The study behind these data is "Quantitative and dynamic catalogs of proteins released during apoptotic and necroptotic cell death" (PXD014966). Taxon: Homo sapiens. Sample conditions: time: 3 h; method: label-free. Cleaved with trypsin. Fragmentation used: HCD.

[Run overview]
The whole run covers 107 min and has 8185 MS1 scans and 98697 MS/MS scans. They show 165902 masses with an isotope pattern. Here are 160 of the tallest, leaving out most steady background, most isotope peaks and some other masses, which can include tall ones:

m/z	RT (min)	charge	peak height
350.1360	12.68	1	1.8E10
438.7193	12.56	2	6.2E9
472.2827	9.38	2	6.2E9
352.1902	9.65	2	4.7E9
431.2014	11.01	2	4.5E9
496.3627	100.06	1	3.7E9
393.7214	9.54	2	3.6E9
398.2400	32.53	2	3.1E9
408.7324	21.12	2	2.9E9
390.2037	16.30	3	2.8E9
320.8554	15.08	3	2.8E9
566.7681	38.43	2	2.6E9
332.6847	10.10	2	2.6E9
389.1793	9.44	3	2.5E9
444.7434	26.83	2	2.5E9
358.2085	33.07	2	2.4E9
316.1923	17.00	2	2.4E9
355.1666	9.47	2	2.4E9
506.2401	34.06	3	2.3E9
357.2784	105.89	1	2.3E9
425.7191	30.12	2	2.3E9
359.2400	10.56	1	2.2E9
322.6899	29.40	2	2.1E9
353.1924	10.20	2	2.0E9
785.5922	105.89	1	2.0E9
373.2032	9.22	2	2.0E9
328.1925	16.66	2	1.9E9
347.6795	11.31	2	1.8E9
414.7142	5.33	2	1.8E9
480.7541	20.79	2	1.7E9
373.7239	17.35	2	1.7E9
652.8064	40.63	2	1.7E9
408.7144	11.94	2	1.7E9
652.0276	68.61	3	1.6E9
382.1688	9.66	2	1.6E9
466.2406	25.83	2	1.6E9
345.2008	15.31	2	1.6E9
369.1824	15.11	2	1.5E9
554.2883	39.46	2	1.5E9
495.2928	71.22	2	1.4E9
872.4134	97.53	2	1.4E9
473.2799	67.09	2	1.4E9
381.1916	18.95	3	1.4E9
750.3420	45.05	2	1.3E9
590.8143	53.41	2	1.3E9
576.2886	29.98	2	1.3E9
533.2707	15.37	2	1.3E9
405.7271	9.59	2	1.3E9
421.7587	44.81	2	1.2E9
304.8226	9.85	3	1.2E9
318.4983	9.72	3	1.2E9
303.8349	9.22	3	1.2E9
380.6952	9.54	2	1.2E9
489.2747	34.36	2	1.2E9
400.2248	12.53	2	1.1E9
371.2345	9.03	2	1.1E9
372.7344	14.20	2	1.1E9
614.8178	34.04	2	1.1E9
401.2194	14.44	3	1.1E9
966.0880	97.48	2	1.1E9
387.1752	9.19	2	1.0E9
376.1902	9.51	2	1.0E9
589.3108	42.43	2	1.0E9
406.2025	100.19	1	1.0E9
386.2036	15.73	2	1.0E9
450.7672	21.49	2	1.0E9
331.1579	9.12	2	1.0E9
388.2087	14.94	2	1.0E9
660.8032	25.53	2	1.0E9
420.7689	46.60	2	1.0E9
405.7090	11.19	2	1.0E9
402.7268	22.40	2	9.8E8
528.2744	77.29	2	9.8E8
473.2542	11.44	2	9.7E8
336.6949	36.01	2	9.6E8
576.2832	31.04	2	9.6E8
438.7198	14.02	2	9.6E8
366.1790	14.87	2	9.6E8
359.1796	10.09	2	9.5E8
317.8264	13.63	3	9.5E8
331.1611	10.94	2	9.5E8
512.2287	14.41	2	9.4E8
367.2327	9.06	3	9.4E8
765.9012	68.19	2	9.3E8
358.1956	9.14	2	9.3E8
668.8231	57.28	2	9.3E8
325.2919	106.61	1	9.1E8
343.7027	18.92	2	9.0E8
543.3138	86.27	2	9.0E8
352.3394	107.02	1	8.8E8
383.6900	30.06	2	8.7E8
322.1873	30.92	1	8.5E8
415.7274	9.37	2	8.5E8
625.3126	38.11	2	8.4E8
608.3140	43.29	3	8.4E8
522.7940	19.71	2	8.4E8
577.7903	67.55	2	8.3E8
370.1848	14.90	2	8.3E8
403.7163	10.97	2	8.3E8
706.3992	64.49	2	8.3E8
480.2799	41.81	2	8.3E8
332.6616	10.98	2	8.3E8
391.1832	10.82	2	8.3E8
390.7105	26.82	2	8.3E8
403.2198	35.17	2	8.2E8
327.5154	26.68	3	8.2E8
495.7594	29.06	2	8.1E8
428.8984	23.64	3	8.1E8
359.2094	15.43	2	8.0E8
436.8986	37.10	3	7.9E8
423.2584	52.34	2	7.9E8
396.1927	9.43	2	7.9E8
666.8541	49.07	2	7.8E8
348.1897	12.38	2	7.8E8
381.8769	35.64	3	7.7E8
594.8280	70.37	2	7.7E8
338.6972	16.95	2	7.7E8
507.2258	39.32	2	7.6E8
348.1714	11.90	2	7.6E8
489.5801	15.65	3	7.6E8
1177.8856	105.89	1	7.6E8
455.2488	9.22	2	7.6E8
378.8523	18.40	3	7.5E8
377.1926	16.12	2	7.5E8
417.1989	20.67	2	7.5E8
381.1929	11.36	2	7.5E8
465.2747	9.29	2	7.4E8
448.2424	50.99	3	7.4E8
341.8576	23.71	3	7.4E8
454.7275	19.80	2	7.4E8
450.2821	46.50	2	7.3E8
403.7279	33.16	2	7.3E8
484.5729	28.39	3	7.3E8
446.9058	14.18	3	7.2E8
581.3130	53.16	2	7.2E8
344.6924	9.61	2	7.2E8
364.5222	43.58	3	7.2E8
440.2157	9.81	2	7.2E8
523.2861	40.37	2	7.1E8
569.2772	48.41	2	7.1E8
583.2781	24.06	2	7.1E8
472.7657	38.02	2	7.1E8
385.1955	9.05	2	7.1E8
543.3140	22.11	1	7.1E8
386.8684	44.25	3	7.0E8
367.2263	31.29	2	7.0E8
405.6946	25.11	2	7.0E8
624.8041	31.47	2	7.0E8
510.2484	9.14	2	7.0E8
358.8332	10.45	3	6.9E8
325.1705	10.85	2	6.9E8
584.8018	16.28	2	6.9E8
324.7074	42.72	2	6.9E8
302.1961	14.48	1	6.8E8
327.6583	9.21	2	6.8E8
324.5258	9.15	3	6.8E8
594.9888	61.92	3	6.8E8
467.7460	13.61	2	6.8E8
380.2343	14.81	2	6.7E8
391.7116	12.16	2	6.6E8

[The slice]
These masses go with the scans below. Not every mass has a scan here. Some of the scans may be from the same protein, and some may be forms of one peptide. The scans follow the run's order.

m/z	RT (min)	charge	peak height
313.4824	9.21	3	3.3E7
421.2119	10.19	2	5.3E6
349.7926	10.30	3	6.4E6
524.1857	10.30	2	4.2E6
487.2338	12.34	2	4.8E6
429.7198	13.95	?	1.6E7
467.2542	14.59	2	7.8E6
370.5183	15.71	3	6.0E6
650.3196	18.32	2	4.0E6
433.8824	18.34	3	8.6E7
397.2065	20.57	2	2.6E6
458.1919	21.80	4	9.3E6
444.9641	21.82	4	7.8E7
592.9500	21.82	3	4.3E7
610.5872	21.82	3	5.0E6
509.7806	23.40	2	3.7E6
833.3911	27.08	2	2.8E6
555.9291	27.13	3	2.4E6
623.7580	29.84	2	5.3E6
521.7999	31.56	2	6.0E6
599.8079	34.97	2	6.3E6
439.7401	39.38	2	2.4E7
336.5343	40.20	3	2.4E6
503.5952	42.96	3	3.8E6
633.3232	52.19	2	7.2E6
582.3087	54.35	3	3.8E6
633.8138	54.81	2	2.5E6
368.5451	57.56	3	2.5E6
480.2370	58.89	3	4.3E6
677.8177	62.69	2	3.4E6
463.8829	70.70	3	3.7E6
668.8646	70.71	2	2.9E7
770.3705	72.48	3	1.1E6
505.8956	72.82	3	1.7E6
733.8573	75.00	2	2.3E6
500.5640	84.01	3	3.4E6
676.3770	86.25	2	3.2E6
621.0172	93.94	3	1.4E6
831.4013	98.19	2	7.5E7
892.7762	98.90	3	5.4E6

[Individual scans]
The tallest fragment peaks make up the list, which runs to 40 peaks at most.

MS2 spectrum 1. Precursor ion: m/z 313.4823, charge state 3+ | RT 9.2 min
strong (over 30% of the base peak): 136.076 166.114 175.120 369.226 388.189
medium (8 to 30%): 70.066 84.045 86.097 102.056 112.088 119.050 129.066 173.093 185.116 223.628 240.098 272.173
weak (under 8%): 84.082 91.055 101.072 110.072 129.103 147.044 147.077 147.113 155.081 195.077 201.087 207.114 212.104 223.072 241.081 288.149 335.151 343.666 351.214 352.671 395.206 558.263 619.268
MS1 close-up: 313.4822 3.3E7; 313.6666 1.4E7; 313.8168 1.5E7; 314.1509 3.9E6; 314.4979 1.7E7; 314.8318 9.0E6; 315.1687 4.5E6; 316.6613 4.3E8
Proposed peptide: YAEEDRR
Confidence in the match: 75%
Close rivals: YAEERDR (20%)
Source protein: Stress-70 protein, mitochondrial (HSPA9, P38646), if the peptide is right
Explained peaks (top candidate): 136.076: imm. Y; 166.114: y(2) 2+; 175.120: y(1); 388.189: y(6) 2+; 84.045: imm. E-H2O; 223.628: y(3) 2+; 102.056: imm. E; 173.093: int. AE-CO; 112.088: imm. R-NH3; 352.671: y(5) 2+; 288.149: y(4) 2+; 207.114: a(2); 201.087: int. AE; 343.666: y(5)-H2O 2+; 558.263: y(4)-NH3

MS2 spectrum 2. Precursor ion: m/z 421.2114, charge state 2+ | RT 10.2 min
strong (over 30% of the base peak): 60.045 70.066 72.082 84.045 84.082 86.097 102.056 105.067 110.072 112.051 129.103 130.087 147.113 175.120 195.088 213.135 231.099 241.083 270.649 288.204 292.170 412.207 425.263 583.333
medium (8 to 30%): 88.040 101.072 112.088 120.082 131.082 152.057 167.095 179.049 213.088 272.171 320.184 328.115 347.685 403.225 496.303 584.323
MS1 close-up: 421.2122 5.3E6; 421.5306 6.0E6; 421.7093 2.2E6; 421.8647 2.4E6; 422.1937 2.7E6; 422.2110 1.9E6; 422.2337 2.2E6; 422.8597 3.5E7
Proposed peptide: EESAHLR
Confidence in the match: 99%
Source protein: Mitotic spindle assembly checkpoint protein MAD1 (MAD1L1, Q9Y6D9)
Explained peaks: 60.045: imm. S; 175.120: y(1); 110.072: imm. H; 86.097: imm. L/I; 412.207: prec-H2O 2+; 583.333: y(5); 84.045: imm. E-H2O; 288.204: y(2); 102.056: a(1); 425.263: y(3); 231.099: a(2); 292.170: y(5) 2+; 241.083: b(2)-H2O; 112.088: imm. R-NH3; 496.303: y(4); 347.685: y(6)-H2O 2+; 328.115: b(3)-H2O

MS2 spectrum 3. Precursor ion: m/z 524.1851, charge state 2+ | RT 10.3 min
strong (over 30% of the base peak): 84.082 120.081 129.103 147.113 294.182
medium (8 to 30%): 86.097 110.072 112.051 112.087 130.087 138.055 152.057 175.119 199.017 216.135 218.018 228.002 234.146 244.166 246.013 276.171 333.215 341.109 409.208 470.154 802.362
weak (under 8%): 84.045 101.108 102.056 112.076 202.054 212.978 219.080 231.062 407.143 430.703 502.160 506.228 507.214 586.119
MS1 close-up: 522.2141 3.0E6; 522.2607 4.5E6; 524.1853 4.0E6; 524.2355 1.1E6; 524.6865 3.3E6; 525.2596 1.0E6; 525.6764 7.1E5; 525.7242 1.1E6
Proposed peptide: AM[+15.9949]QDAEVSK, carrying an iron(III) ion in place of three protons (+52.911 Da) at an undetermined site
Confidence in the match: 90%
Source protein: Stress-70 protein, mitochondrial (HSPA9, P38646)
Explained peaks: 84.082: imm. K-NH3; 147.113: y(1); 129.103: y(1)-H2O; 234.146: y(2); 130.087: y(1)-NH3; 333.215: y(3); 216.135: y(2)-H2O; 101.108: imm. K; 84.045: imm. E-H2O; 219.080: b(2); 102.056: imm. E; 586.119: b(5)

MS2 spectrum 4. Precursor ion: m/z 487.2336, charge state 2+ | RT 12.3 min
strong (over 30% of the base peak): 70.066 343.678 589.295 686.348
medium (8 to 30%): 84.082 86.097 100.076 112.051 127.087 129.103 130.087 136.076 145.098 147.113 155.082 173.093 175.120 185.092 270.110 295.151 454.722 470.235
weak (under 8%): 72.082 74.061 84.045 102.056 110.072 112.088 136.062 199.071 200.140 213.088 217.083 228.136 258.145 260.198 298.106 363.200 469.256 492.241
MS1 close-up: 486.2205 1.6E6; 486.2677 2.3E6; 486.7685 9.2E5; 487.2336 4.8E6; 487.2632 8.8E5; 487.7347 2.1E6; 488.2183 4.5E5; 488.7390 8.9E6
Proposed peptide: ATDPPESTR
Confidence in the match: 99%
Source protein: PH and SEC7 domain-containing protein 4 (PSD4, Q8NDX1)
Explained peaks: 343.678: y(6) 2+; 686.348: y(6); 589.295: y(5); 70.066: imm. P; 155.082: b(2)-H2O; 295.151: y(5) 2+; 145.098: a(2); 175.120: y(1); 185.092: int. DP-CO; 270.110: b(3)-H2O; 173.093: b(2); 102.056: imm. E; 213.088: int. DP; 363.200: y(3); 112.088: imm. R-NH3; 84.045: imm. E-H2O; 492.241: y(4); 74.061: imm. T; 199.071: int. TD-H2O; 217.083: int. TD

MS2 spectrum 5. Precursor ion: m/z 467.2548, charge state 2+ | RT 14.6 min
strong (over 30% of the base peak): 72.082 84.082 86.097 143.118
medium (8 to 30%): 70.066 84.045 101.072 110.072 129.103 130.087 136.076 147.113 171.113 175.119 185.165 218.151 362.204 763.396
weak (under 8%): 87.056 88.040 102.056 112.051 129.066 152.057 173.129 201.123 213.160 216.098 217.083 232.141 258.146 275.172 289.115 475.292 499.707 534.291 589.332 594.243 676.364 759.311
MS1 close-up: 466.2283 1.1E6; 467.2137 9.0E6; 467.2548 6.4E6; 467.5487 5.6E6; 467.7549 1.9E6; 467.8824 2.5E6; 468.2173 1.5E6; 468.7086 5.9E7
Proposed peptide: AVSSNISQK
Confidence in the match: 99%
Source protein: Intermembrane lipid transfer protein VPS13C (VPS13C, Q709C8)
Explained peaks: 72.082: imm. V; 143.118: a(2); 86.097: imm. L/I; 84.082: imm. K-NH3; 171.113: b(2); 763.396: y(7); 129.103: y(1)-H2O; 147.113: y(1); 101.072: imm. Q; 130.087: y(1)-NH3; 362.204: y(3); 84.045: imm. Q-NH3; 87.056: imm. N; 258.146: b(3); 173.129: int. IS-CO; 201.123: int. IS; 289.115: int. SSN; 676.364: y(6); 275.172: y(2); 475.292: y(4); 589.332: y(5); 216.098: int. SQ

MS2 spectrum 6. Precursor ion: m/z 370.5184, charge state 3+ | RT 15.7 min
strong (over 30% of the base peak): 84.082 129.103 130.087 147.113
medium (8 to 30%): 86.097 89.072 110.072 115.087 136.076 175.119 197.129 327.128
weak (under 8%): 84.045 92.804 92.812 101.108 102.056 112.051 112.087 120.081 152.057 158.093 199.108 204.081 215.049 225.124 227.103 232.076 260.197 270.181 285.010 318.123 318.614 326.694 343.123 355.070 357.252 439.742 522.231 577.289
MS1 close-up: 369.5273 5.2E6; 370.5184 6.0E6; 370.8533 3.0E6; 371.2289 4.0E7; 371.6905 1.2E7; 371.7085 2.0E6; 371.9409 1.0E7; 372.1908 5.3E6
Proposed peptide: AC[+57.0215]PEHSAPIK
Confidence in the match: 99%
Source protein: Sialin (SLC17A5, Q9NRA2)
Explained peaks: 147.113: y(1); 129.103: y(1)-H2O; 130.087: y(1)-NH3; 84.082: imm. K-NH3; 86.097: imm. L/I; 110.072: imm. H; 260.197: y(2); 84.045: imm. E-H2O; 357.252: y(3); 199.108: int. PE-CO; 204.081: a(2); 102.056: imm. E; 232.076: b(2); 522.231: int. PEHSA; 326.694: y(6) 2+; 439.742: y(8) 2+; 227.103: int. PE; 101.108: imm. K

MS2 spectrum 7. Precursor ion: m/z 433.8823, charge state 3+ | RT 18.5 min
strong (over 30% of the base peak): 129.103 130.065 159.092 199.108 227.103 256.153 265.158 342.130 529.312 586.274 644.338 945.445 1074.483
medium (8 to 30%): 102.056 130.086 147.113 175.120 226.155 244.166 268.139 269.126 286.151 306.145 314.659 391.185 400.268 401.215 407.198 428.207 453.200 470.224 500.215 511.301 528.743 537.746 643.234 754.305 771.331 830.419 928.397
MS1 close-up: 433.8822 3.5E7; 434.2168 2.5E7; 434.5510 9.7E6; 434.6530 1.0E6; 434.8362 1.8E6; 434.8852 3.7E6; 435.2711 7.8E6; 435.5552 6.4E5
Proposed peptide: KPEDWDERPK
Confidence in the match: 99%
Source protein: Calnexin (CANX, P27824)
Explained peaks: 586.274: y(9) 2+; 256.153: y(4)-H2O 2+; 129.103: y(1)-H2O; 529.312: y(4); 644.338: y(5); 342.130: int. PED; 945.445: y(7); 159.092: imm. W; 227.103: b(4)-NH3 2+; 265.158: y(4) 2+; 1074.483: y(8); 244.166: y(2); 830.419: y(6); 470.224: b(4); 400.268: y(3); 147.113: y(1); 226.155: b(2); 643.234: int. PEDWD; 428.207: prec-NH3 3+; 754.305: b(6)-NH3; 511.301: y(4)-H2O; 771.331: b(6); 286.151: int. ER; 453.200: b(4)-NH3; 102.056: imm. E; 407.198: y(6)-NH3 2+; 391.185: y(9) 3+; 130.086: y(1)-NH3; 528.743: b(8) 2+; 268.139: int. ER-H2O; 537.746: y(8) 2+

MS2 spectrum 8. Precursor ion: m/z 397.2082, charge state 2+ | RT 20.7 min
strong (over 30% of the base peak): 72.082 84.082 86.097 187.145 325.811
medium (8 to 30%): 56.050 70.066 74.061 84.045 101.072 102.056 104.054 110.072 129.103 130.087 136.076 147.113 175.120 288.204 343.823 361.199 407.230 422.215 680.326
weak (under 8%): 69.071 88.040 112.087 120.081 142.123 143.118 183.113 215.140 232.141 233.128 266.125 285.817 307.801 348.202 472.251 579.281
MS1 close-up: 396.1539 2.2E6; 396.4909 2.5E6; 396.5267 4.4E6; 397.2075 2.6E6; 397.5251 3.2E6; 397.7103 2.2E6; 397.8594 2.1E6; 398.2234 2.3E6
Proposed peptide: ITGDPYK
Confidence in the match: 55%
Close rivals: anything else (45%)
Source protein: Far upstream element-binding protein 1 (FUBP1, Q96AE4), if the peptide is right
Explained peaks: 86.097: imm. L/I; 84.082: imm. K-NH3; 187.145: a(2); 129.103: y(1)-H2O; 407.230: y(3); 70.066: imm. P; 147.113: y(1); 74.061: imm. T; 130.087: y(1)-NH3; 680.326: y(6); 136.076: imm. Y; 215.140: b(2); 579.281: y(5); 88.040: imm. D

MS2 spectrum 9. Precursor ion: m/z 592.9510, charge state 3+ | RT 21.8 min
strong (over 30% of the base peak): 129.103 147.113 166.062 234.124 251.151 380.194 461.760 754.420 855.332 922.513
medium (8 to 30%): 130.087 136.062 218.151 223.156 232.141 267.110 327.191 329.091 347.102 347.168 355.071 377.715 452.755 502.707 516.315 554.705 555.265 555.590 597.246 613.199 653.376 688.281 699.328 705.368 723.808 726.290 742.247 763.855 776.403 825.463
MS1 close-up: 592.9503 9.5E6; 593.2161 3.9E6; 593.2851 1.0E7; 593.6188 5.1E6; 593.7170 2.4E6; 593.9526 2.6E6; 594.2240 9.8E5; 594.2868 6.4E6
Proposed peptide: IHEGC[+57.0215]EEPATHNALAK
Confidence in the match: 99%
Source protein: Clathrin heavy chain 1 (CLTC, Q00610)
Explained peaks: 251.151: b(2); 922.513: y(9); 461.760: y(9) 2+; 855.332: b(7); 147.113: y(1); 754.420: y(7); 129.103: y(1)-H2O; 380.194: b(3); 130.087: y(1)-NH3; 726.290: b(6); 653.376: y(6); 218.151: y(2); 223.156: a(2); 516.315: y(5); 329.091: int. EGC[+57.0215]-H2O; 723.808: b(13) 2+; 825.463: y(8); 267.110: int. HE; 597.246: b(5); 699.328: y(13) 2+; 347.102: int. EGC[+57.0215]; 327.191: y(6) 2+; 763.855: y(14) 2+; 377.715: y(7) 2+; 452.755: y(9)-H2O 2+

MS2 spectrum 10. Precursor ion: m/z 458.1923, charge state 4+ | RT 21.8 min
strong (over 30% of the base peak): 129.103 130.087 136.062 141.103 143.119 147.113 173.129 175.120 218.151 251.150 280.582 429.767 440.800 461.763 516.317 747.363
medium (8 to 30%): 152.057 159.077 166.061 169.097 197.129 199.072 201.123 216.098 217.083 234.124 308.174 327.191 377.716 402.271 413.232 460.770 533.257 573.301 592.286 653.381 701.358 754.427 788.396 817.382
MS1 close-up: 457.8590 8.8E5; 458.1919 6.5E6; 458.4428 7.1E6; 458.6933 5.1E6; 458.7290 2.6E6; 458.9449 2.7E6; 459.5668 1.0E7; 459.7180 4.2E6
Relative to scan 9, the neutral mass is about 52.91 Da heavier. Recurring here: scan 9's y(1), y(2), y(5), y(6), y(6) 2+, y(7), y(7) 2+ and y(9) 2+.
Proposed peptide: IHEGC[+57.0215]EEPATHNALAK with an iron(III) ion in place of three protons (+52.911 Da) (unlocalised)
Confidence in the match: 90%
Source protein: Clathrin heavy chain 1 (CLTC, Q00610)
Explained peaks: 129.103: y(1)-H2O; 147.113: y(1); 130.087: y(1)-NH3; 461.763: y(9) 2+; 218.151: y(2); 516.317: y(5); 251.150: b(2); 141.103: int. PA-CO; 653.381: y(6); 754.427: y(7); 377.716: y(7) 2+; 169.097: int. PA; 201.123: y(2)-NH3; 413.232: y(8) 2+; 402.271: y(4); 308.174: y(9) 3+; 327.191: y(6) 2+; 592.286: int. PATHNA

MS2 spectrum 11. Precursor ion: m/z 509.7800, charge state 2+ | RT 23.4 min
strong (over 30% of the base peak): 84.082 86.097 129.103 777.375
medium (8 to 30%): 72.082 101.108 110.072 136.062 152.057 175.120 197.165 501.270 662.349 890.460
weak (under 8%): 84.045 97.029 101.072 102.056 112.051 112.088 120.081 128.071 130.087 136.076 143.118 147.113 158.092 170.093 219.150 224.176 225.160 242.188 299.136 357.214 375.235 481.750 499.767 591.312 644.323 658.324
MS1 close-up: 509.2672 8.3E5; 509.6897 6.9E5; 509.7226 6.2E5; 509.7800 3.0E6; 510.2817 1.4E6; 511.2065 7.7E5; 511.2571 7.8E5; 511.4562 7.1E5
Proposed peptide: KLDASESLR
Confidence in the match: 99%
Source protein: Clathrin heavy chain 1 (CLTC, Q00610)
Explained peaks: 84.082: imm. K-NH3; 777.375: y(7); 86.097: imm. L/I; 890.460: y(8); 662.349: y(6); 175.120: y(1); 501.270: prec-NH3 2+; 101.108: a(1); 591.312: y(5); 84.045: imm. E-H2O; 112.088: imm. R-NH3; 102.056: imm. E; 242.188: b(2); 375.235: y(3); 224.176: b(2)-H2O; 357.214: b(3); 158.092: y(1)-NH3; 225.160: b(2)-NH3; 644.323: b(6)

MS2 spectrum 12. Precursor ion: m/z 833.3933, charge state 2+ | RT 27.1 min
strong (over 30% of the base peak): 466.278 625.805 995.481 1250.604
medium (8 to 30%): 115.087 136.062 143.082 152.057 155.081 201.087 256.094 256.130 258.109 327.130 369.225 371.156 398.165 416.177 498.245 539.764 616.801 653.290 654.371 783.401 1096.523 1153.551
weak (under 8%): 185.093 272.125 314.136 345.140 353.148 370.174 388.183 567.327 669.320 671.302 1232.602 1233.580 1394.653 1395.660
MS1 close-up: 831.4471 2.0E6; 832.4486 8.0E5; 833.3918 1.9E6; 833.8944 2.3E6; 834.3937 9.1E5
Proposed peptide: AAEGSPGTPDESTPPPR
Confidence in the match: 99%
Source protein: LRP chaperone MESD (MESD, Q14696)
Explained peaks: 995.481: y(9); 1250.604: y(12); 466.278: y(4); 625.805: y(12) 2+; 783.401: y(7); 616.801: y(12)-H2O 2+; 256.130: int. PGT; 143.082: b(2); 1153.551: y(11); 416.177: b(5); 201.087: int. AE; 653.290: b(8)-H2O; 539.764: y(10)-H2O 2+; 398.165: b(5)-H2O; 369.225: y(3); 115.087: a(2); 258.109: int. AEG; 371.156: int. EGSP; 498.245: y(9) 2+; 155.081: int. PG; 1096.523: y(10); 185.093: int. SP; 1395.660: y(14) isotope; 1394.653: y(14); 388.183: a(5); 272.125: b(3); 567.327: y(5); 1232.602: y(12)-H2O; 671.302: b(8); 314.136: int. TPD; 1233.580: y(12)-NH3; 345.140: int. AEGS; 669.320: y(13) 2+

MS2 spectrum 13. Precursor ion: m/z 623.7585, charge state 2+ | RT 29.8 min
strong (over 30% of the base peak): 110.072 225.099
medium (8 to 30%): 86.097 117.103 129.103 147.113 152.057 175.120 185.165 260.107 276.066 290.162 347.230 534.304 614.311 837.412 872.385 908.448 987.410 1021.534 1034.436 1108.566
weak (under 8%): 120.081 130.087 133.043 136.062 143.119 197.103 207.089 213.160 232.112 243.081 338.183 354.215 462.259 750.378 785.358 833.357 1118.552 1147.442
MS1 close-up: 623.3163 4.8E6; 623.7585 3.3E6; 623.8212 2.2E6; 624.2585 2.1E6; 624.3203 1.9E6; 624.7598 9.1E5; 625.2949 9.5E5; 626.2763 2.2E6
Proposed peptide: VC[+57.0215]DSC[+57.0215]YDSIK
Confidence in the match: 99%
Source protein: WD repeat and FYVE domain-containing protein 1 (WDFY1, Q8IWB7)
Explained peaks: 987.410: y(8); 86.097: imm. L/I; 872.385: y(7); 147.113: y(1); 347.230: y(3); 260.107: b(2); 129.103: y(1)-H2O; 133.043: imm. C(cam); 232.112: a(2); 1147.442: y(9); 785.358: y(6); 130.087: y(1)-NH3; 462.259: y(4)
Probable second peptide in the scan: HSLASSEYPVR (2+, m/z 623.32): 175.120: y(1); 225.099: b(2); 338.183: b(3); 534.304: y(4); 750.378: y(6); 837.412: y(7); 908.448: y(8); 1021.534: y(9); 1108.566: y(10)

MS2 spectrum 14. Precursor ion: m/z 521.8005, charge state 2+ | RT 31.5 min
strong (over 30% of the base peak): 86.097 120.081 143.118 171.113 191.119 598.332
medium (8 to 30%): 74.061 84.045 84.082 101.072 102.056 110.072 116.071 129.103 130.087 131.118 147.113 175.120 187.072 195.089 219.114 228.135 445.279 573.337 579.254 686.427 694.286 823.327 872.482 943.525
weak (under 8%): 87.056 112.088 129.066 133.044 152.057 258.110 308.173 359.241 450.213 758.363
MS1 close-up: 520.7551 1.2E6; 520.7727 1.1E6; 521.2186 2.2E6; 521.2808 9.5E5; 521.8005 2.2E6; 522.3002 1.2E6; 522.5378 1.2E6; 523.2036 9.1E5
Proposed peptide: VAGELQAQVK
Confidence in the match: 99%
Source protein: Golgin subfamily A member 8M (GOLGA8M, H3BSY2) (or a close relative)
Explained peaks: 86.097: imm. L/I; 143.118: a(2); 171.113: b(2); 872.482: y(8); 84.082: imm. K-NH3; 147.113: y(1); 129.103: y(1)-H2O; 445.279: y(4); 102.056: imm. E; 686.427: y(6); 84.045: imm. E-H2O; 130.087: y(1)-NH3; 228.135: b(3); 573.337: y(5); 101.072: imm. Q; 187.072: int. GE; 943.525: y(9); 258.110: int. AGE; 129.066: int. AG
Probable second peptide in the scan: AFEDEMSGR (2+, m/z 521.22): 175.120: y(1); 219.114: b(2); 450.213: y(4); 579.254: y(5); 694.286: y(6); 823.327: y(7)

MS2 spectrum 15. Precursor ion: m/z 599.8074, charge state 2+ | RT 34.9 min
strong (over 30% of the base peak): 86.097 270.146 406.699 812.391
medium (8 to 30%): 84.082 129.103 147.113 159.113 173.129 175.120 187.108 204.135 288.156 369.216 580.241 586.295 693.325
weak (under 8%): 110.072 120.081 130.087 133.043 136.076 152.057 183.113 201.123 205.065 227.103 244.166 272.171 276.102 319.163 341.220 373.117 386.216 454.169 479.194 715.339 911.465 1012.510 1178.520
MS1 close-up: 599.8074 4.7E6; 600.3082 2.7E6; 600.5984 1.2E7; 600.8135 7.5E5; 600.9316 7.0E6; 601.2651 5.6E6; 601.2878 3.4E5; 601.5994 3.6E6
Proposed peptide: SVTVPEAENPR
Confidence in the match: 99%
Source protein: Zinc finger CCCH domain-containing protein 11A (ZC3H11A, O75152) (or a close relative)
Explained peaks: 812.391: y(7); 270.146: b(3)-H2O; 406.699: y(7) 2+; 288.156: b(3); 159.113: a(2); 187.108: b(2); 369.216: b(4)-H2O; 586.295: y(5); 173.129: int. VT-CO; 175.120: y(1); 1012.510: y(9); 386.216: y(3); 715.339: y(6); 272.171: y(2); 911.465: y(8); 201.123: int. VT; 183.113: int. VT-H2O; 227.103: int. PE

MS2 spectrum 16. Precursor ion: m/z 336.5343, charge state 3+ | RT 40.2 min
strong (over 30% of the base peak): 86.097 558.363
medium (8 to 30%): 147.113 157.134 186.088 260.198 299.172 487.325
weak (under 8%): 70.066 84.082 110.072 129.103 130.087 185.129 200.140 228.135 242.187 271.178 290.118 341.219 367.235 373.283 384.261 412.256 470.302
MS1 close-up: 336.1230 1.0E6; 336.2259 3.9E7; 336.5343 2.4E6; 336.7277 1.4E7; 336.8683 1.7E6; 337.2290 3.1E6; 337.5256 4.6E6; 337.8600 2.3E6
Proposed peptide: LTHELPGIK
Confidence in the match: 90%
Source protein: Deoxynucleotidyltransferase terminal-interacting protein 1 (DNTTIP1, Q9H147)
Explained peaks: 86.097: imm. L/I; 260.198: y(2); 147.113: y(1); 129.103: y(1)-H2O; 130.087: y(1)-NH3; 84.082: imm. K-NH3; 242.187: y(2)-H2O; 70.066: imm. P; 110.072: imm. H

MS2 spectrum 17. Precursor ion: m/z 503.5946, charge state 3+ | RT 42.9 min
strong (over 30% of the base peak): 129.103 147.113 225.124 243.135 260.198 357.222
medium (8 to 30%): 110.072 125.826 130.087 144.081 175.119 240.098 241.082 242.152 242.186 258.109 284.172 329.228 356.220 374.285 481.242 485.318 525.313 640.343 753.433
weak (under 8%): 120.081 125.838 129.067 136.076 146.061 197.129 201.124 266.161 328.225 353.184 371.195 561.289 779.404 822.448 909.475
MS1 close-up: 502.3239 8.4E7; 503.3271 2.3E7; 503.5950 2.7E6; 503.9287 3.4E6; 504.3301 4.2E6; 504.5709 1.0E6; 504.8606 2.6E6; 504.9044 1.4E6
Proposed peptide: QELQEQLDLQHK
Confidence in the match: 99%
Source protein: Mitotic spindle assembly checkpoint protein MAD1 (MAD1L1, Q9Y6D9)
Explained peaks: 147.113: y(1); 129.103: y(1)-H2O; 130.087: y(1)-NH3; 640.343: y(5); 284.172: y(2); 240.098: b(2)-H2O; 110.072: imm. H; 753.433: y(6); 481.242: b(4)-H2O; 241.082: b(2)-NH3; 258.109: b(2); 525.313: y(4); 353.184: b(3)-H2O; 266.161: y(2)-H2O; 561.289: y(9)-NH3 2+; 371.195: b(3)

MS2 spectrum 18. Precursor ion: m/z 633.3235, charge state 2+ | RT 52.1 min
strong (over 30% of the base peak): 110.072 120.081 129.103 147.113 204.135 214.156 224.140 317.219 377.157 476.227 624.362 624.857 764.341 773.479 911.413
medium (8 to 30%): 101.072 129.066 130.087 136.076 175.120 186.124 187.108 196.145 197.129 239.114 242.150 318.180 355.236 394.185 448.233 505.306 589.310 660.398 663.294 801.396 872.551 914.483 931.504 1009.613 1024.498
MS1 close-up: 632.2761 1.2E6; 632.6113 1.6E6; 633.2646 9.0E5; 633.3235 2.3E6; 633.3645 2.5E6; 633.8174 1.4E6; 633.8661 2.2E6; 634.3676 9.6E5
Proposed peptide: QLIFTTEDNGK
Confidence in the match: 99%
Source protein: Translin-associated protein X (TSNAX, Q99598)
Explained peaks: 204.135: y(2); 129.103: y(1)-H2O; 120.081: imm. F; 911.413: y(8); 214.156: a(2); 147.113: y(1); 224.140: b(2)-H2O; 764.341: y(7); 130.087: y(1)-NH3; 663.294: y(6); 242.150: b(2); 1024.498: y(9); 318.180: y(3); 186.124: y(2)-H2O; 101.072: a(1); 187.108: y(2)-NH3; 355.236: b(3)
Probable second peptide in the scan: QQHVIETLIGK (2+, m/z 633.36): 317.219: y(3); 394.185: b(3); 660.398: y(6); 773.479: y(7); 872.551: y(8); 1009.613: y(9)

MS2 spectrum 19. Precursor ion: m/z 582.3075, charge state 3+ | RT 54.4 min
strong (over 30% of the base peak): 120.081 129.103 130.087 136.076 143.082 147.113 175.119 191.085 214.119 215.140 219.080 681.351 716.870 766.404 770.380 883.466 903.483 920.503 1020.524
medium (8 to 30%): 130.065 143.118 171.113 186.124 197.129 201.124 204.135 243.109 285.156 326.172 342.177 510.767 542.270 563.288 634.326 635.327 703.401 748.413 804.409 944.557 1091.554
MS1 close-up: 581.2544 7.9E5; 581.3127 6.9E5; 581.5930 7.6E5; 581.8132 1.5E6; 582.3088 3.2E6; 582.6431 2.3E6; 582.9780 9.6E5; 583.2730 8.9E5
Proposed peptide: GGVVAGNVAHILDSNHGK
Confidence in the match: 99%
Source protein: Superkiller complex protein 3 (SKIC3, Q6PGP7)
Explained peaks: 214.119: b(3); 716.870: y(14) 2+; 129.103: y(1)-H2O; 147.113: y(1); 681.351: y(13) 2+; 130.087: y(1)-NH3; 766.404: y(15) 2+; 770.380: y(7); 1020.524: y(9); 883.466: y(8); 1091.554: y(10); 186.124: a(3); 204.135: y(2); 143.118: int. VA-CO; 542.270: y(5); 285.156: int. NVA; 171.113: int. VA; 342.177: int. VAGN; 243.109: int. AGN; 510.767: y(9) 2+

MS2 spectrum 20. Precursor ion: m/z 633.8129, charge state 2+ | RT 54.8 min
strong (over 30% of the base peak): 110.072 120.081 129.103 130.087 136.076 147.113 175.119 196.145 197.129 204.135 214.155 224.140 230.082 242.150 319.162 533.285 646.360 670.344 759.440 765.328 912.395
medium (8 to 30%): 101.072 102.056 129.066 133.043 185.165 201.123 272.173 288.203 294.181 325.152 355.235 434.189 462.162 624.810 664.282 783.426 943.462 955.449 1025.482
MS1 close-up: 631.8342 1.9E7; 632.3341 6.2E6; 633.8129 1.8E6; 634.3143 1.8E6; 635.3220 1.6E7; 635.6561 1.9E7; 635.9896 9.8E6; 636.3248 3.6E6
Compared with scan 18, the neutral mass is about 0.98 Da heavier. Shared peaks include that scan's b(2), b(3), y(1) and y(2). Shifted by that mass: that scan's y(3) to 319.162, y(6) to 664.282, y(7) to 765.328, y(8) to 912.395, y(9) to 1025.482.
Proposed peptide: QLIFTTEDN[+0.9840]GK
Confidence in the match: 99%
Source protein: Translin-associated protein X (TSNAX, Q99598)
Explained peaks: 120.081: imm. F; 129.103: y(1)-H2O; 214.155: a(2); 204.135: y(2); 147.113: y(1); 912.395: y(8); 224.140: b(2)-H2O; 242.150: b(2); 319.162: y(3); 765.328: y(7); 130.087: y(1)-NH3; 664.282: y(6); 1025.482: y(9); 101.072: a(1); 624.810: prec-H2O 2+; 102.056: imm. E; 434.189: y(4); 355.235: b(3)

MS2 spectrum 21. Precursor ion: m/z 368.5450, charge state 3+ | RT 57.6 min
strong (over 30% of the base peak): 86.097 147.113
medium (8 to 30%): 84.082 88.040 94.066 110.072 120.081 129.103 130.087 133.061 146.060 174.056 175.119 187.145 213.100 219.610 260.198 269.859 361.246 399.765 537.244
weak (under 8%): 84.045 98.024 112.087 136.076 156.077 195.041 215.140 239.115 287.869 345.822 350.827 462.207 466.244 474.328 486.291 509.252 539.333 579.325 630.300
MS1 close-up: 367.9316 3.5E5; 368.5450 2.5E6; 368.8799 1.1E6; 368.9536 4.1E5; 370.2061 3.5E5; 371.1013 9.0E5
Proposed peptide: DW[+3.9949]RPAITIK
Confidence in the match: 85%
Close rivals: anything else (15%)
Source protein: SUMO-conjugating enzyme UBC9 (UBE2I, P63279)
Explained peaks: 86.097: imm. L/I; 147.113: y(1); 88.040: a(1); 84.082: imm. K-NH3; 130.087: y(1)-NH3; 129.103: y(1)-H2O; 361.246: y(3); 187.145: int. IT-CO; 399.765: y(7) 2+; 260.198: y(2); 630.300: b(5); 112.087: imm. R-NH3; 215.140: int. IT; 474.328: y(4); 486.291: y(8)-NH3 2+; 462.207: b(3)

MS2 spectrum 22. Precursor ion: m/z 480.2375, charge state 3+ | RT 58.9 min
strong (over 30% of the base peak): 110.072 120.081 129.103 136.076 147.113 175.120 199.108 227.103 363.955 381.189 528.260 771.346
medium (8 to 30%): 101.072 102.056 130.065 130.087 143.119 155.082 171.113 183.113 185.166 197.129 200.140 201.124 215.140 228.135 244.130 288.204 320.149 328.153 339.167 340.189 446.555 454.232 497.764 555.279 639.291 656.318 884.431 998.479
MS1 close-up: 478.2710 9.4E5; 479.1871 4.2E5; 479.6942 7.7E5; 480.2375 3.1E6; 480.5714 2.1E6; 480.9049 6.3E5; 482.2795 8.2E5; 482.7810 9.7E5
Proposed peptide: TPELNLDQFHD[-18.0106]K
Confidence in the match: 90%
Source protein: Calnexin (CANX, P27824)
Explained peaks: 120.081: imm. F; 381.189: y(3); 110.072: imm. H; 199.108: b(2); 771.346: y(6); 227.103: y(2)-NH3; 129.103: y(1)-H2O; 147.113: y(1); 528.260: y(4); 446.555: y(11) 3+; 171.113: a(2); 639.291: y(5)-NH3; 102.056: imm. E; 320.149: y(5)-NH3 2+; 244.130: y(2); 130.087: y(1)-NH3; 454.232: int. PELN; 656.318: y(5); 101.072: imm. Q; 228.135: int. LN; 998.479: y(8); 884.431: y(7); 200.140: int. LN-CO; 328.153: b(3); 555.279: b(5); 340.189: int. PEL

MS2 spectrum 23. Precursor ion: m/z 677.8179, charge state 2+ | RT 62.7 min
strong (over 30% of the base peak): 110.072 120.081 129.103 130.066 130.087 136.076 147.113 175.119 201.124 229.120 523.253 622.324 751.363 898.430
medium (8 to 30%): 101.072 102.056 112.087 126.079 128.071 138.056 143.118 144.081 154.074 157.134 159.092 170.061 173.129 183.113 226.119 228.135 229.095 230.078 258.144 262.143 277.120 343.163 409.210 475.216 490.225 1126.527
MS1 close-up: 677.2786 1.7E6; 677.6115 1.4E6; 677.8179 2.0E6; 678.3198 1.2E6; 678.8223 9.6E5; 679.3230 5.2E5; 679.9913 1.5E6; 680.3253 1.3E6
Proposed peptide: LDNNFEVNFDK
Confidence in the match: 99%
Source protein: Intermembrane lipid transfer protein VPS13C (VPS13C, Q709C8)
Explained peaks: 129.103: y(1)-H2O; 120.081: imm. F; 147.113: y(1); 523.253: y(4); 751.363: y(6); 201.124: a(2); 622.324: y(5); 130.087: y(1)-NH3; 229.120: b(2); 898.430: y(7); 262.143: y(2); 409.210: y(3); 102.056: imm. E; 230.078: int. DN; 229.095: int. NN; 1126.527: y(9); 343.163: b(3); 277.120: int. FE

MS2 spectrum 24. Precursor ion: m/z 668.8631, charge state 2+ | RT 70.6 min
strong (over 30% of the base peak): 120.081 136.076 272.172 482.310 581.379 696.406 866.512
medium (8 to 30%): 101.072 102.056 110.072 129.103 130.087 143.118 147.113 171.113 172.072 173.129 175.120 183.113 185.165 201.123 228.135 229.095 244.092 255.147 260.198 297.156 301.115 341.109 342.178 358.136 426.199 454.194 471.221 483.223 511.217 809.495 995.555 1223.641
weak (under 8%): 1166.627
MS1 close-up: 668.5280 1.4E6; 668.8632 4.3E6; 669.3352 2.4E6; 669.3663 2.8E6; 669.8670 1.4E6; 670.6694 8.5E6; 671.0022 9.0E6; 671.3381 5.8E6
Proposed peptide: IGGNEGIDVPIPR
Confidence in the match: 99%
Source protein: Far upstream element-binding protein 1 (FUBP1, Q96AE4)
Explained peaks: 482.310: y(4); 581.379: y(5); 866.512: y(8); 696.406: y(6); 272.172: y(2); 175.120: y(1); 1223.641: y(12); 171.113: b(2); 995.555: y(9); 809.495: y(7); 358.136: int. GGNE; 511.217: b(6)-NH3; 102.056: imm. E; 143.118: a(2); 255.147: y(2)-NH3; 244.092: int. NE; 229.095: int. GGN; 172.072: int. GN; 454.194: b(5)-NH3; 228.135: b(3); 342.178: b(4); 301.115: int. GNE; 471.221: b(5); 1166.627: y(11)

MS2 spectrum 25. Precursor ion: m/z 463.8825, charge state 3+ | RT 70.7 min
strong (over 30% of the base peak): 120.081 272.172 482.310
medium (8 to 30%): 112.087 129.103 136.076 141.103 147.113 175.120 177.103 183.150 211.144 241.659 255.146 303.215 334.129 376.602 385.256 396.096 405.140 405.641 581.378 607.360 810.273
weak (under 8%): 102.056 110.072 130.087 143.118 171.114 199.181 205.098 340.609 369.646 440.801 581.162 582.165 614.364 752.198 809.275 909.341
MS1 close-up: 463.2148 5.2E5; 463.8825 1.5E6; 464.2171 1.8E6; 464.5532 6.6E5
Against scan 24, this peptide measures about 52.91 Da heavier. The peaks in common include that scan's b(2), y(1), y(2), y(4) and y(5).
Proposed peptide: IGGNEGIDVPIPR plus an iron(III) ion in place of three protons (+52.911 Da), site not determined
Confidence in the match: 90%
Source protein: Far upstream element-binding protein 1 (FUBP1, Q96AE4)
Explained peaks: 482.310: y(4); 272.172: y(2); 175.120: y(1); 183.150: int. PI-CO; 255.146: y(2)-NH3; 241.659: y(4) 2+; 581.378: y(5); 112.087: imm. R-NH3; 211.144: int. PI; 385.256: y(3); 143.118: a(2); 171.114: b(2)

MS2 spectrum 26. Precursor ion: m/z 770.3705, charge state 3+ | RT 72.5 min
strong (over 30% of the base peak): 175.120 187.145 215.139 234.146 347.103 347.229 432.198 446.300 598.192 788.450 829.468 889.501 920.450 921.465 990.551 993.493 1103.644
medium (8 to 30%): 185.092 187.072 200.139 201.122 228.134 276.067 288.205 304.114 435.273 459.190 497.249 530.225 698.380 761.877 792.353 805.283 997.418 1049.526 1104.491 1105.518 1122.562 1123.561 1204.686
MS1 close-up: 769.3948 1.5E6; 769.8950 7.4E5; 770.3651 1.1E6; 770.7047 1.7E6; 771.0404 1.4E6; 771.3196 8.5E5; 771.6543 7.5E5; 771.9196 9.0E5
Proposed peptide: ADC[+57.0215]PTMEAQTTLTTNDIVISK
Confidence in the match: 99%
Source protein: Protein Red (IK, Q13123)
Explained peaks: 990.551: y(9); 347.103: b(3); 889.501: y(8); 234.146: y(2); 347.229: y(3); 215.139: y(4)-NH3 2+; 1103.644: y(10); 788.450: y(7); 446.300: y(4); 805.283: b(7); 459.190: int. PTME; 1204.686: y(11); 187.072: b(2); 201.122: int. IS; 276.067: int. DC[+57.0215]

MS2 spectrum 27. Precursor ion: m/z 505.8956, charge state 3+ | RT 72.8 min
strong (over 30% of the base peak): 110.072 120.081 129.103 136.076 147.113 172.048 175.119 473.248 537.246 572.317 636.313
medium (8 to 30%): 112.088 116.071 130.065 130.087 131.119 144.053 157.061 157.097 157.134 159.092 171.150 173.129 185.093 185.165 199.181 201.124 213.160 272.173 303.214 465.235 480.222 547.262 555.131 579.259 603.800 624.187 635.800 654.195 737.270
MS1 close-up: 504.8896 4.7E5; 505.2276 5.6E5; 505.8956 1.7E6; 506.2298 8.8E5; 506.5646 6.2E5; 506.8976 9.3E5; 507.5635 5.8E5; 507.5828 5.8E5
Proposed peptide: SDIGEVILVGGM[+15.9949]TR + an iron(III) ion in place of three protons (+52.911 Da) (site open)
Confidence in the match: 40%
Close rivals: anything else (60%)
Source protein: Stress-70 protein, mitochondrial (HSPA9, P38646), if the peptide is right
Explained peaks: 537.246: y(5); 473.248: y(5)-CH4SO; 175.119: y(1); 636.313: y(6); 572.317: y(6)-CH4SO; 654.195: b(6); 480.222: y(4); 555.131: b(5); 112.088: imm. R-NH3

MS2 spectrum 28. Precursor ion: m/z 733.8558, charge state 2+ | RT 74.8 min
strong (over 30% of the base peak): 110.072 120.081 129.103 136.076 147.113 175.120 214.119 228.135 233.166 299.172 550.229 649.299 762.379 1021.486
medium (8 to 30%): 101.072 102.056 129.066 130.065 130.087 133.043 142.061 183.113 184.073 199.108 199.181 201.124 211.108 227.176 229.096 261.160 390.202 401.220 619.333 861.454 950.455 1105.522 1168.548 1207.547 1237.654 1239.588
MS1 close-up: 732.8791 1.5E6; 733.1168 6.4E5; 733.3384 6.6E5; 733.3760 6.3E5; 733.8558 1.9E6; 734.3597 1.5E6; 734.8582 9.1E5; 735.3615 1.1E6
Proposed peptide: LNAFC[+57.0215]VIVC[+57.0215]NEK
Confidence in the match: 90%
Source protein: Intermembrane lipid transfer protein VPS13C (VPS13C, Q709C8)
Explained peaks: 120.081: imm. F; 228.135: b(2); 129.103: y(1)-H2O; 550.229: y(4); 299.172: b(3); 1021.486: y(8); 649.299: y(5); 762.379: y(6); 147.113: y(1); 861.454: y(7); 130.087: y(1)-NH3; 1168.548: y(9); 102.056: imm. E; 1239.588: y(10); 211.108: b(2)-NH3; 133.043: imm. C(cam); 390.202: y(3)

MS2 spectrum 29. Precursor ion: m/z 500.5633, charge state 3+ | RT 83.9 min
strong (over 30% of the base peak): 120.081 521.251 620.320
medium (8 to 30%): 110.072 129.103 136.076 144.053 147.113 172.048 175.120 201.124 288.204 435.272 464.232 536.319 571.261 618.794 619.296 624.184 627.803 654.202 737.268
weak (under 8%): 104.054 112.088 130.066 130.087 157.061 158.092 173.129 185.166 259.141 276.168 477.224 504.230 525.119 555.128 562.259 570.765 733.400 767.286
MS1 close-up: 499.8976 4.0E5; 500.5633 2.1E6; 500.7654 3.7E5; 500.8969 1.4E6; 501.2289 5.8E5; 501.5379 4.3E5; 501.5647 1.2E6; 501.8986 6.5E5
Proposed peptide: SDIGEVILVGGMTR with an iron(III) ion in place of three protons (+52.911 Da); the site is not settled
Confidence in the match: 90%
Source protein: Stress-70 protein, mitochondrial (HSPA9, P38646)
Explained peaks: 521.251: y(5); 620.320: y(6); 175.120: y(1); 464.232: y(4); 654.202: b(6); 733.400: y(7); 259.141: y(2)-NH3; 158.092: y(1)-NH3; 276.168: y(2); 555.128: b(5); 112.088: imm. R-NH3; 767.286: b(7); 104.054: imm. M; 504.230: y(5)-NH3

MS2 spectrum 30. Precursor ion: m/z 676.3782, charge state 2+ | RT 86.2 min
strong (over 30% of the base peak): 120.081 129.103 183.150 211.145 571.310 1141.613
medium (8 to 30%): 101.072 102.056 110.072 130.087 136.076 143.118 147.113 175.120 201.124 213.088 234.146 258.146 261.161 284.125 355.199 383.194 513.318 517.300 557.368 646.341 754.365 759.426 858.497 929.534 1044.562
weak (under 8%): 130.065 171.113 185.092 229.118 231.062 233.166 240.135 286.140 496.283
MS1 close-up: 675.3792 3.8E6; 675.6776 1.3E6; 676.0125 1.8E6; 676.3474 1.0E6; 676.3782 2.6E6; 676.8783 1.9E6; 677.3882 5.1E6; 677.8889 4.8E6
Proposed peptide: PLPDAVLEELQK
Confidence in the match: 99%
Source protein: Superkiller complex protein 3 (SKIC3, Q6PGP7)
Explained peaks: 183.150: a(2); 1141.613: y(10); 211.145: b(2); 571.310: y(10) 2+; 129.103: y(1)-H2O; 759.426: y(6); 284.125: int. PDA; 147.113: y(1); 213.088: int. PD; 929.534: y(8); 1044.562: y(9); 383.194: int. PDAV; 646.341: y(5); 130.087: y(1)-NH3; 858.497: y(7); 143.118: int. AV-CO; 258.146: y(2)-NH3; 102.056: imm. E; 101.072: imm. Q; 517.300: y(4); 171.113: int. AV; 286.140: int. DAV; 185.092: int. PD-CO

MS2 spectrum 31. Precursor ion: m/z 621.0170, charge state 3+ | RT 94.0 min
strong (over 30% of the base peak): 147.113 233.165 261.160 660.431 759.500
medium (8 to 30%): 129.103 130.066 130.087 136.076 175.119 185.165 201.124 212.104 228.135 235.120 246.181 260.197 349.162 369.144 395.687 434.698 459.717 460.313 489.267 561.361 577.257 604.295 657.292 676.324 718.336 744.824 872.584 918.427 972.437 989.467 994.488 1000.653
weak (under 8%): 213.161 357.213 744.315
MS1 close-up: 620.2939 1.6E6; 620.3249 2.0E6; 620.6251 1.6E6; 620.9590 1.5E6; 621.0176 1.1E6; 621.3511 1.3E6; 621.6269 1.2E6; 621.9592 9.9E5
Proposed peptide: PHNPMVNAGAIVVTSLIK
Confidence in the match: 99%
Source protein: Glutaminase kidney isoform, mitochondrial (GLS, O94925)
Explained peaks: 759.500: y(7); 660.431: y(6); 147.113: y(1); 989.467: b(10); 129.103: y(1)-H2O; 130.087: y(1)-NH3; 561.361: y(5); 349.162: b(3); 235.120: b(2); 872.584: y(8); 577.257: b(5); 676.324: b(6); 212.104: int. NP; 918.427: b(9); 201.124: int. VT; 459.717: b(9) 2+; 185.165: int. IV-CO; 1000.653: y(10); 972.437: b(10)-NH3; 460.313: y(4); 395.687: b(7) 2+; 260.197: y(2); 213.161: int. IV

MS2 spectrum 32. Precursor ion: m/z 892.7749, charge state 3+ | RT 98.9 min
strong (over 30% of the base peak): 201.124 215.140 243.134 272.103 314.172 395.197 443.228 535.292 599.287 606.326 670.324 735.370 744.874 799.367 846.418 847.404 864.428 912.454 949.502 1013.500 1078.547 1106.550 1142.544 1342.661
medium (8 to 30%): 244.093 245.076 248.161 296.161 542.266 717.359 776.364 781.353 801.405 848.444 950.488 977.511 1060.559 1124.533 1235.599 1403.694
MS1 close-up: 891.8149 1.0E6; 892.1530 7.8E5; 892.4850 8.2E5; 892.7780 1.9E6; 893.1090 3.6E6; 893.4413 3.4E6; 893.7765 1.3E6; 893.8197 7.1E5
Proposed peptide: ELAFFANALEEVSIETIEAGFM[+15.9949]TK
Confidence in the match: 99%
Source protein: Isocitrate dehydrogenase [NADP] cytoplasmic (IDH1, O75874)
Explained peaks: 799.367: y(7); 599.287: y(5); 670.324: y(6); 243.134: b(2); 1142.544: y(10); 1013.500: y(9); 215.140: a(2); 735.370: y(7)-CH4SO; 912.454: y(8); 314.172: b(3); 949.502: y(9)-CH4SO; 1342.661: y(12); 1078.547: y(10)-CH4SO; 847.404: b(8)-NH3; 395.197: y(3); 535.292: y(5)-CH4SO; 846.418: b(8)-H2O; 606.326: y(6)-CH4SO; 1106.550: b(10); 201.124: int. SI; 443.228: b(4)-H2O; 864.428: b(8); 542.266: y(4); 1235.599: b(11); 781.353: y(7)-H2O; 1124.533: y(10)-H2O; 248.161: y(2); 296.161: b(3)-H2O; 1403.694: b(13)-H2O; 776.364: b(7)-NH3; 977.511: b(9)

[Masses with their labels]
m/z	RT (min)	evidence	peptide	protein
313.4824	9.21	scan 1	YAEEDRR (uncertain)	HSPA9, if the peptide is right
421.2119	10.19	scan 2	EESAHLR	MAD1L1
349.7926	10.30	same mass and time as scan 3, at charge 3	AM[+15.9949]QDAEVSK plus an iron(III) ion in place of three protons (+52.911 Da), site not determined	HSPA9
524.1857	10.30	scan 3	AM[+15.9949]QDAEVSK, carrying an iron(III) ion in place of three protons (+52.911 Da) at an undetermined site	HSPA9
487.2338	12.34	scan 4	ATDPPESTR	PSD4
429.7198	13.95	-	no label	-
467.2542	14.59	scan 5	AVSSNISQK	VPS13C
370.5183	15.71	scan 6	AC[+57.0215]PEHSAPIK	SLC17A5
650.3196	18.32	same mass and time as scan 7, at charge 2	KPEDWDERPK	CANX
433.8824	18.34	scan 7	KPEDWDERPK	CANX
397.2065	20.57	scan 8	ITGDPYK (uncertain)	FUBP1, if the peptide is right
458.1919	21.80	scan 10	IHEGC[+57.0215]EEPATHNALAK with an iron(III) ion in place of three protons (+52.911 Da); the site is not settled	CLTC
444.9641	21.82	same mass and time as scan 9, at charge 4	IHEGC[+57.0215]EEPATHNALAK	CLTC
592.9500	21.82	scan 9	IHEGC[+57.0215]EEPATHNALAK	CLTC
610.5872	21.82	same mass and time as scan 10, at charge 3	IHEGC[+57.0215]EEPATHNALAK plus an iron(III) ion in place of three protons (+52.911 Da), site not determined	CLTC
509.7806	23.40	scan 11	KLDASESLR	CLTC
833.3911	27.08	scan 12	AAEGSPGTPDESTPPPR	MESD
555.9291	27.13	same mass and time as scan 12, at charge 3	AAEGSPGTPDESTPPPR	MESD
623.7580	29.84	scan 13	VC[+57.0215]DSC[+57.0215]YDSIK	WDFY1
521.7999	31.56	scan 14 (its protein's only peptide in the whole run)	VAGELQAQVK	GOLGA8M (or a close relative) (rests on one peptide)
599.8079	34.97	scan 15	SVTVPEAENPR	ZC3H11A (or a close relative)
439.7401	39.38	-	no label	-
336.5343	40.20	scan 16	LTHELPGIK	DNTTIP1
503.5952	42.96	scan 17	QELQEQLDLQHK	MAD1L1
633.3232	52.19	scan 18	QLIFTTEDNGK	TSNAX
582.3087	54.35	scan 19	GGVVAGNVAHILDSNHGK	SKIC3
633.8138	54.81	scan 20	QLIFTTEDN[+0.9840]GK	TSNAX
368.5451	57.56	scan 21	DW[+3.9949]RPAITIK	UBE2I
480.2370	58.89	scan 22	TPELNLDQFHD[-18.0106]K	CANX
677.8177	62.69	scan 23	LDNNFEVNFDK	VPS13C
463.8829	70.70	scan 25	IGGNEGIDVPIPR with an iron(III) ion in place of three protons (+52.911 Da) (unlocalised)	FUBP1
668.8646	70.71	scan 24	IGGNEGIDVPIPR	FUBP1
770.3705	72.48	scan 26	ADC[+57.0215]PTMEAQTTLTTNDIVISK	IK
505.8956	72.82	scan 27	SDIGEVILVGGM[+15.9949]TR with an iron(III) ion in place of three protons (+52.911 Da) (unlocalised) (only a guess)	HSPA9, if the peptide is right
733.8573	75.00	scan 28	LNAFC[+57.0215]VIVC[+57.0215]NEK	VPS13C
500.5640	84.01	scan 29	SDIGEVILVGGMTR with an iron(III) ion in place of three protons (+52.911 Da); the site is not settled	HSPA9
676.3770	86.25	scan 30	PLPDAVLEELQK	SKIC3
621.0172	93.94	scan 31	PHNPMVNAGAIVVTSLIK	GLS
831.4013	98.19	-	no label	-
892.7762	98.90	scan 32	ELAFFANALEEVSIETIEAGFM[+15.9949]TK	IDH1

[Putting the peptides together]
- Scans 2 and 17: 2 peptides of Mitotic spindle assembly checkpoint protein MAD1 (MAD1L1, Q9Y6D9). These scans cover residues 188-199 and 264-270 of its 718 residues.
- Scans 3 and 29: 2 peptides of Stress-70 protein, mitochondrial (HSPA9, P38646). These scans cover residues 369-391 of its 679 residues. Scans 1 and 27 may belong here too.
- Scans 5, 23 and 28: 3 peptides of Intermembrane lipid transfer protein VPS13C (VPS13C, Q709C8). These scans cover residues 1090-1101, 1586-1594 and 3156-3166 of its 3753 residues.
- Scans 7 and 22: 2 peptides of Calnexin (CANX, P27824). These scans cover residues 171-182 and 283-292 of its 592 residues.
- Scans 9, 10 and 11: 2 peptides of Clathrin heavy chain 1 (CLTC, Q00610). These scans cover residues 866-881 and 1612-1620 of its 1675 residues.
- Scans 19 and 30: 2 peptides of Superkiller complex protein 3 (SKIC3, Q6PGP7). These scans cover residues 1213-1230 and 1380-1391 of its 1564 residues.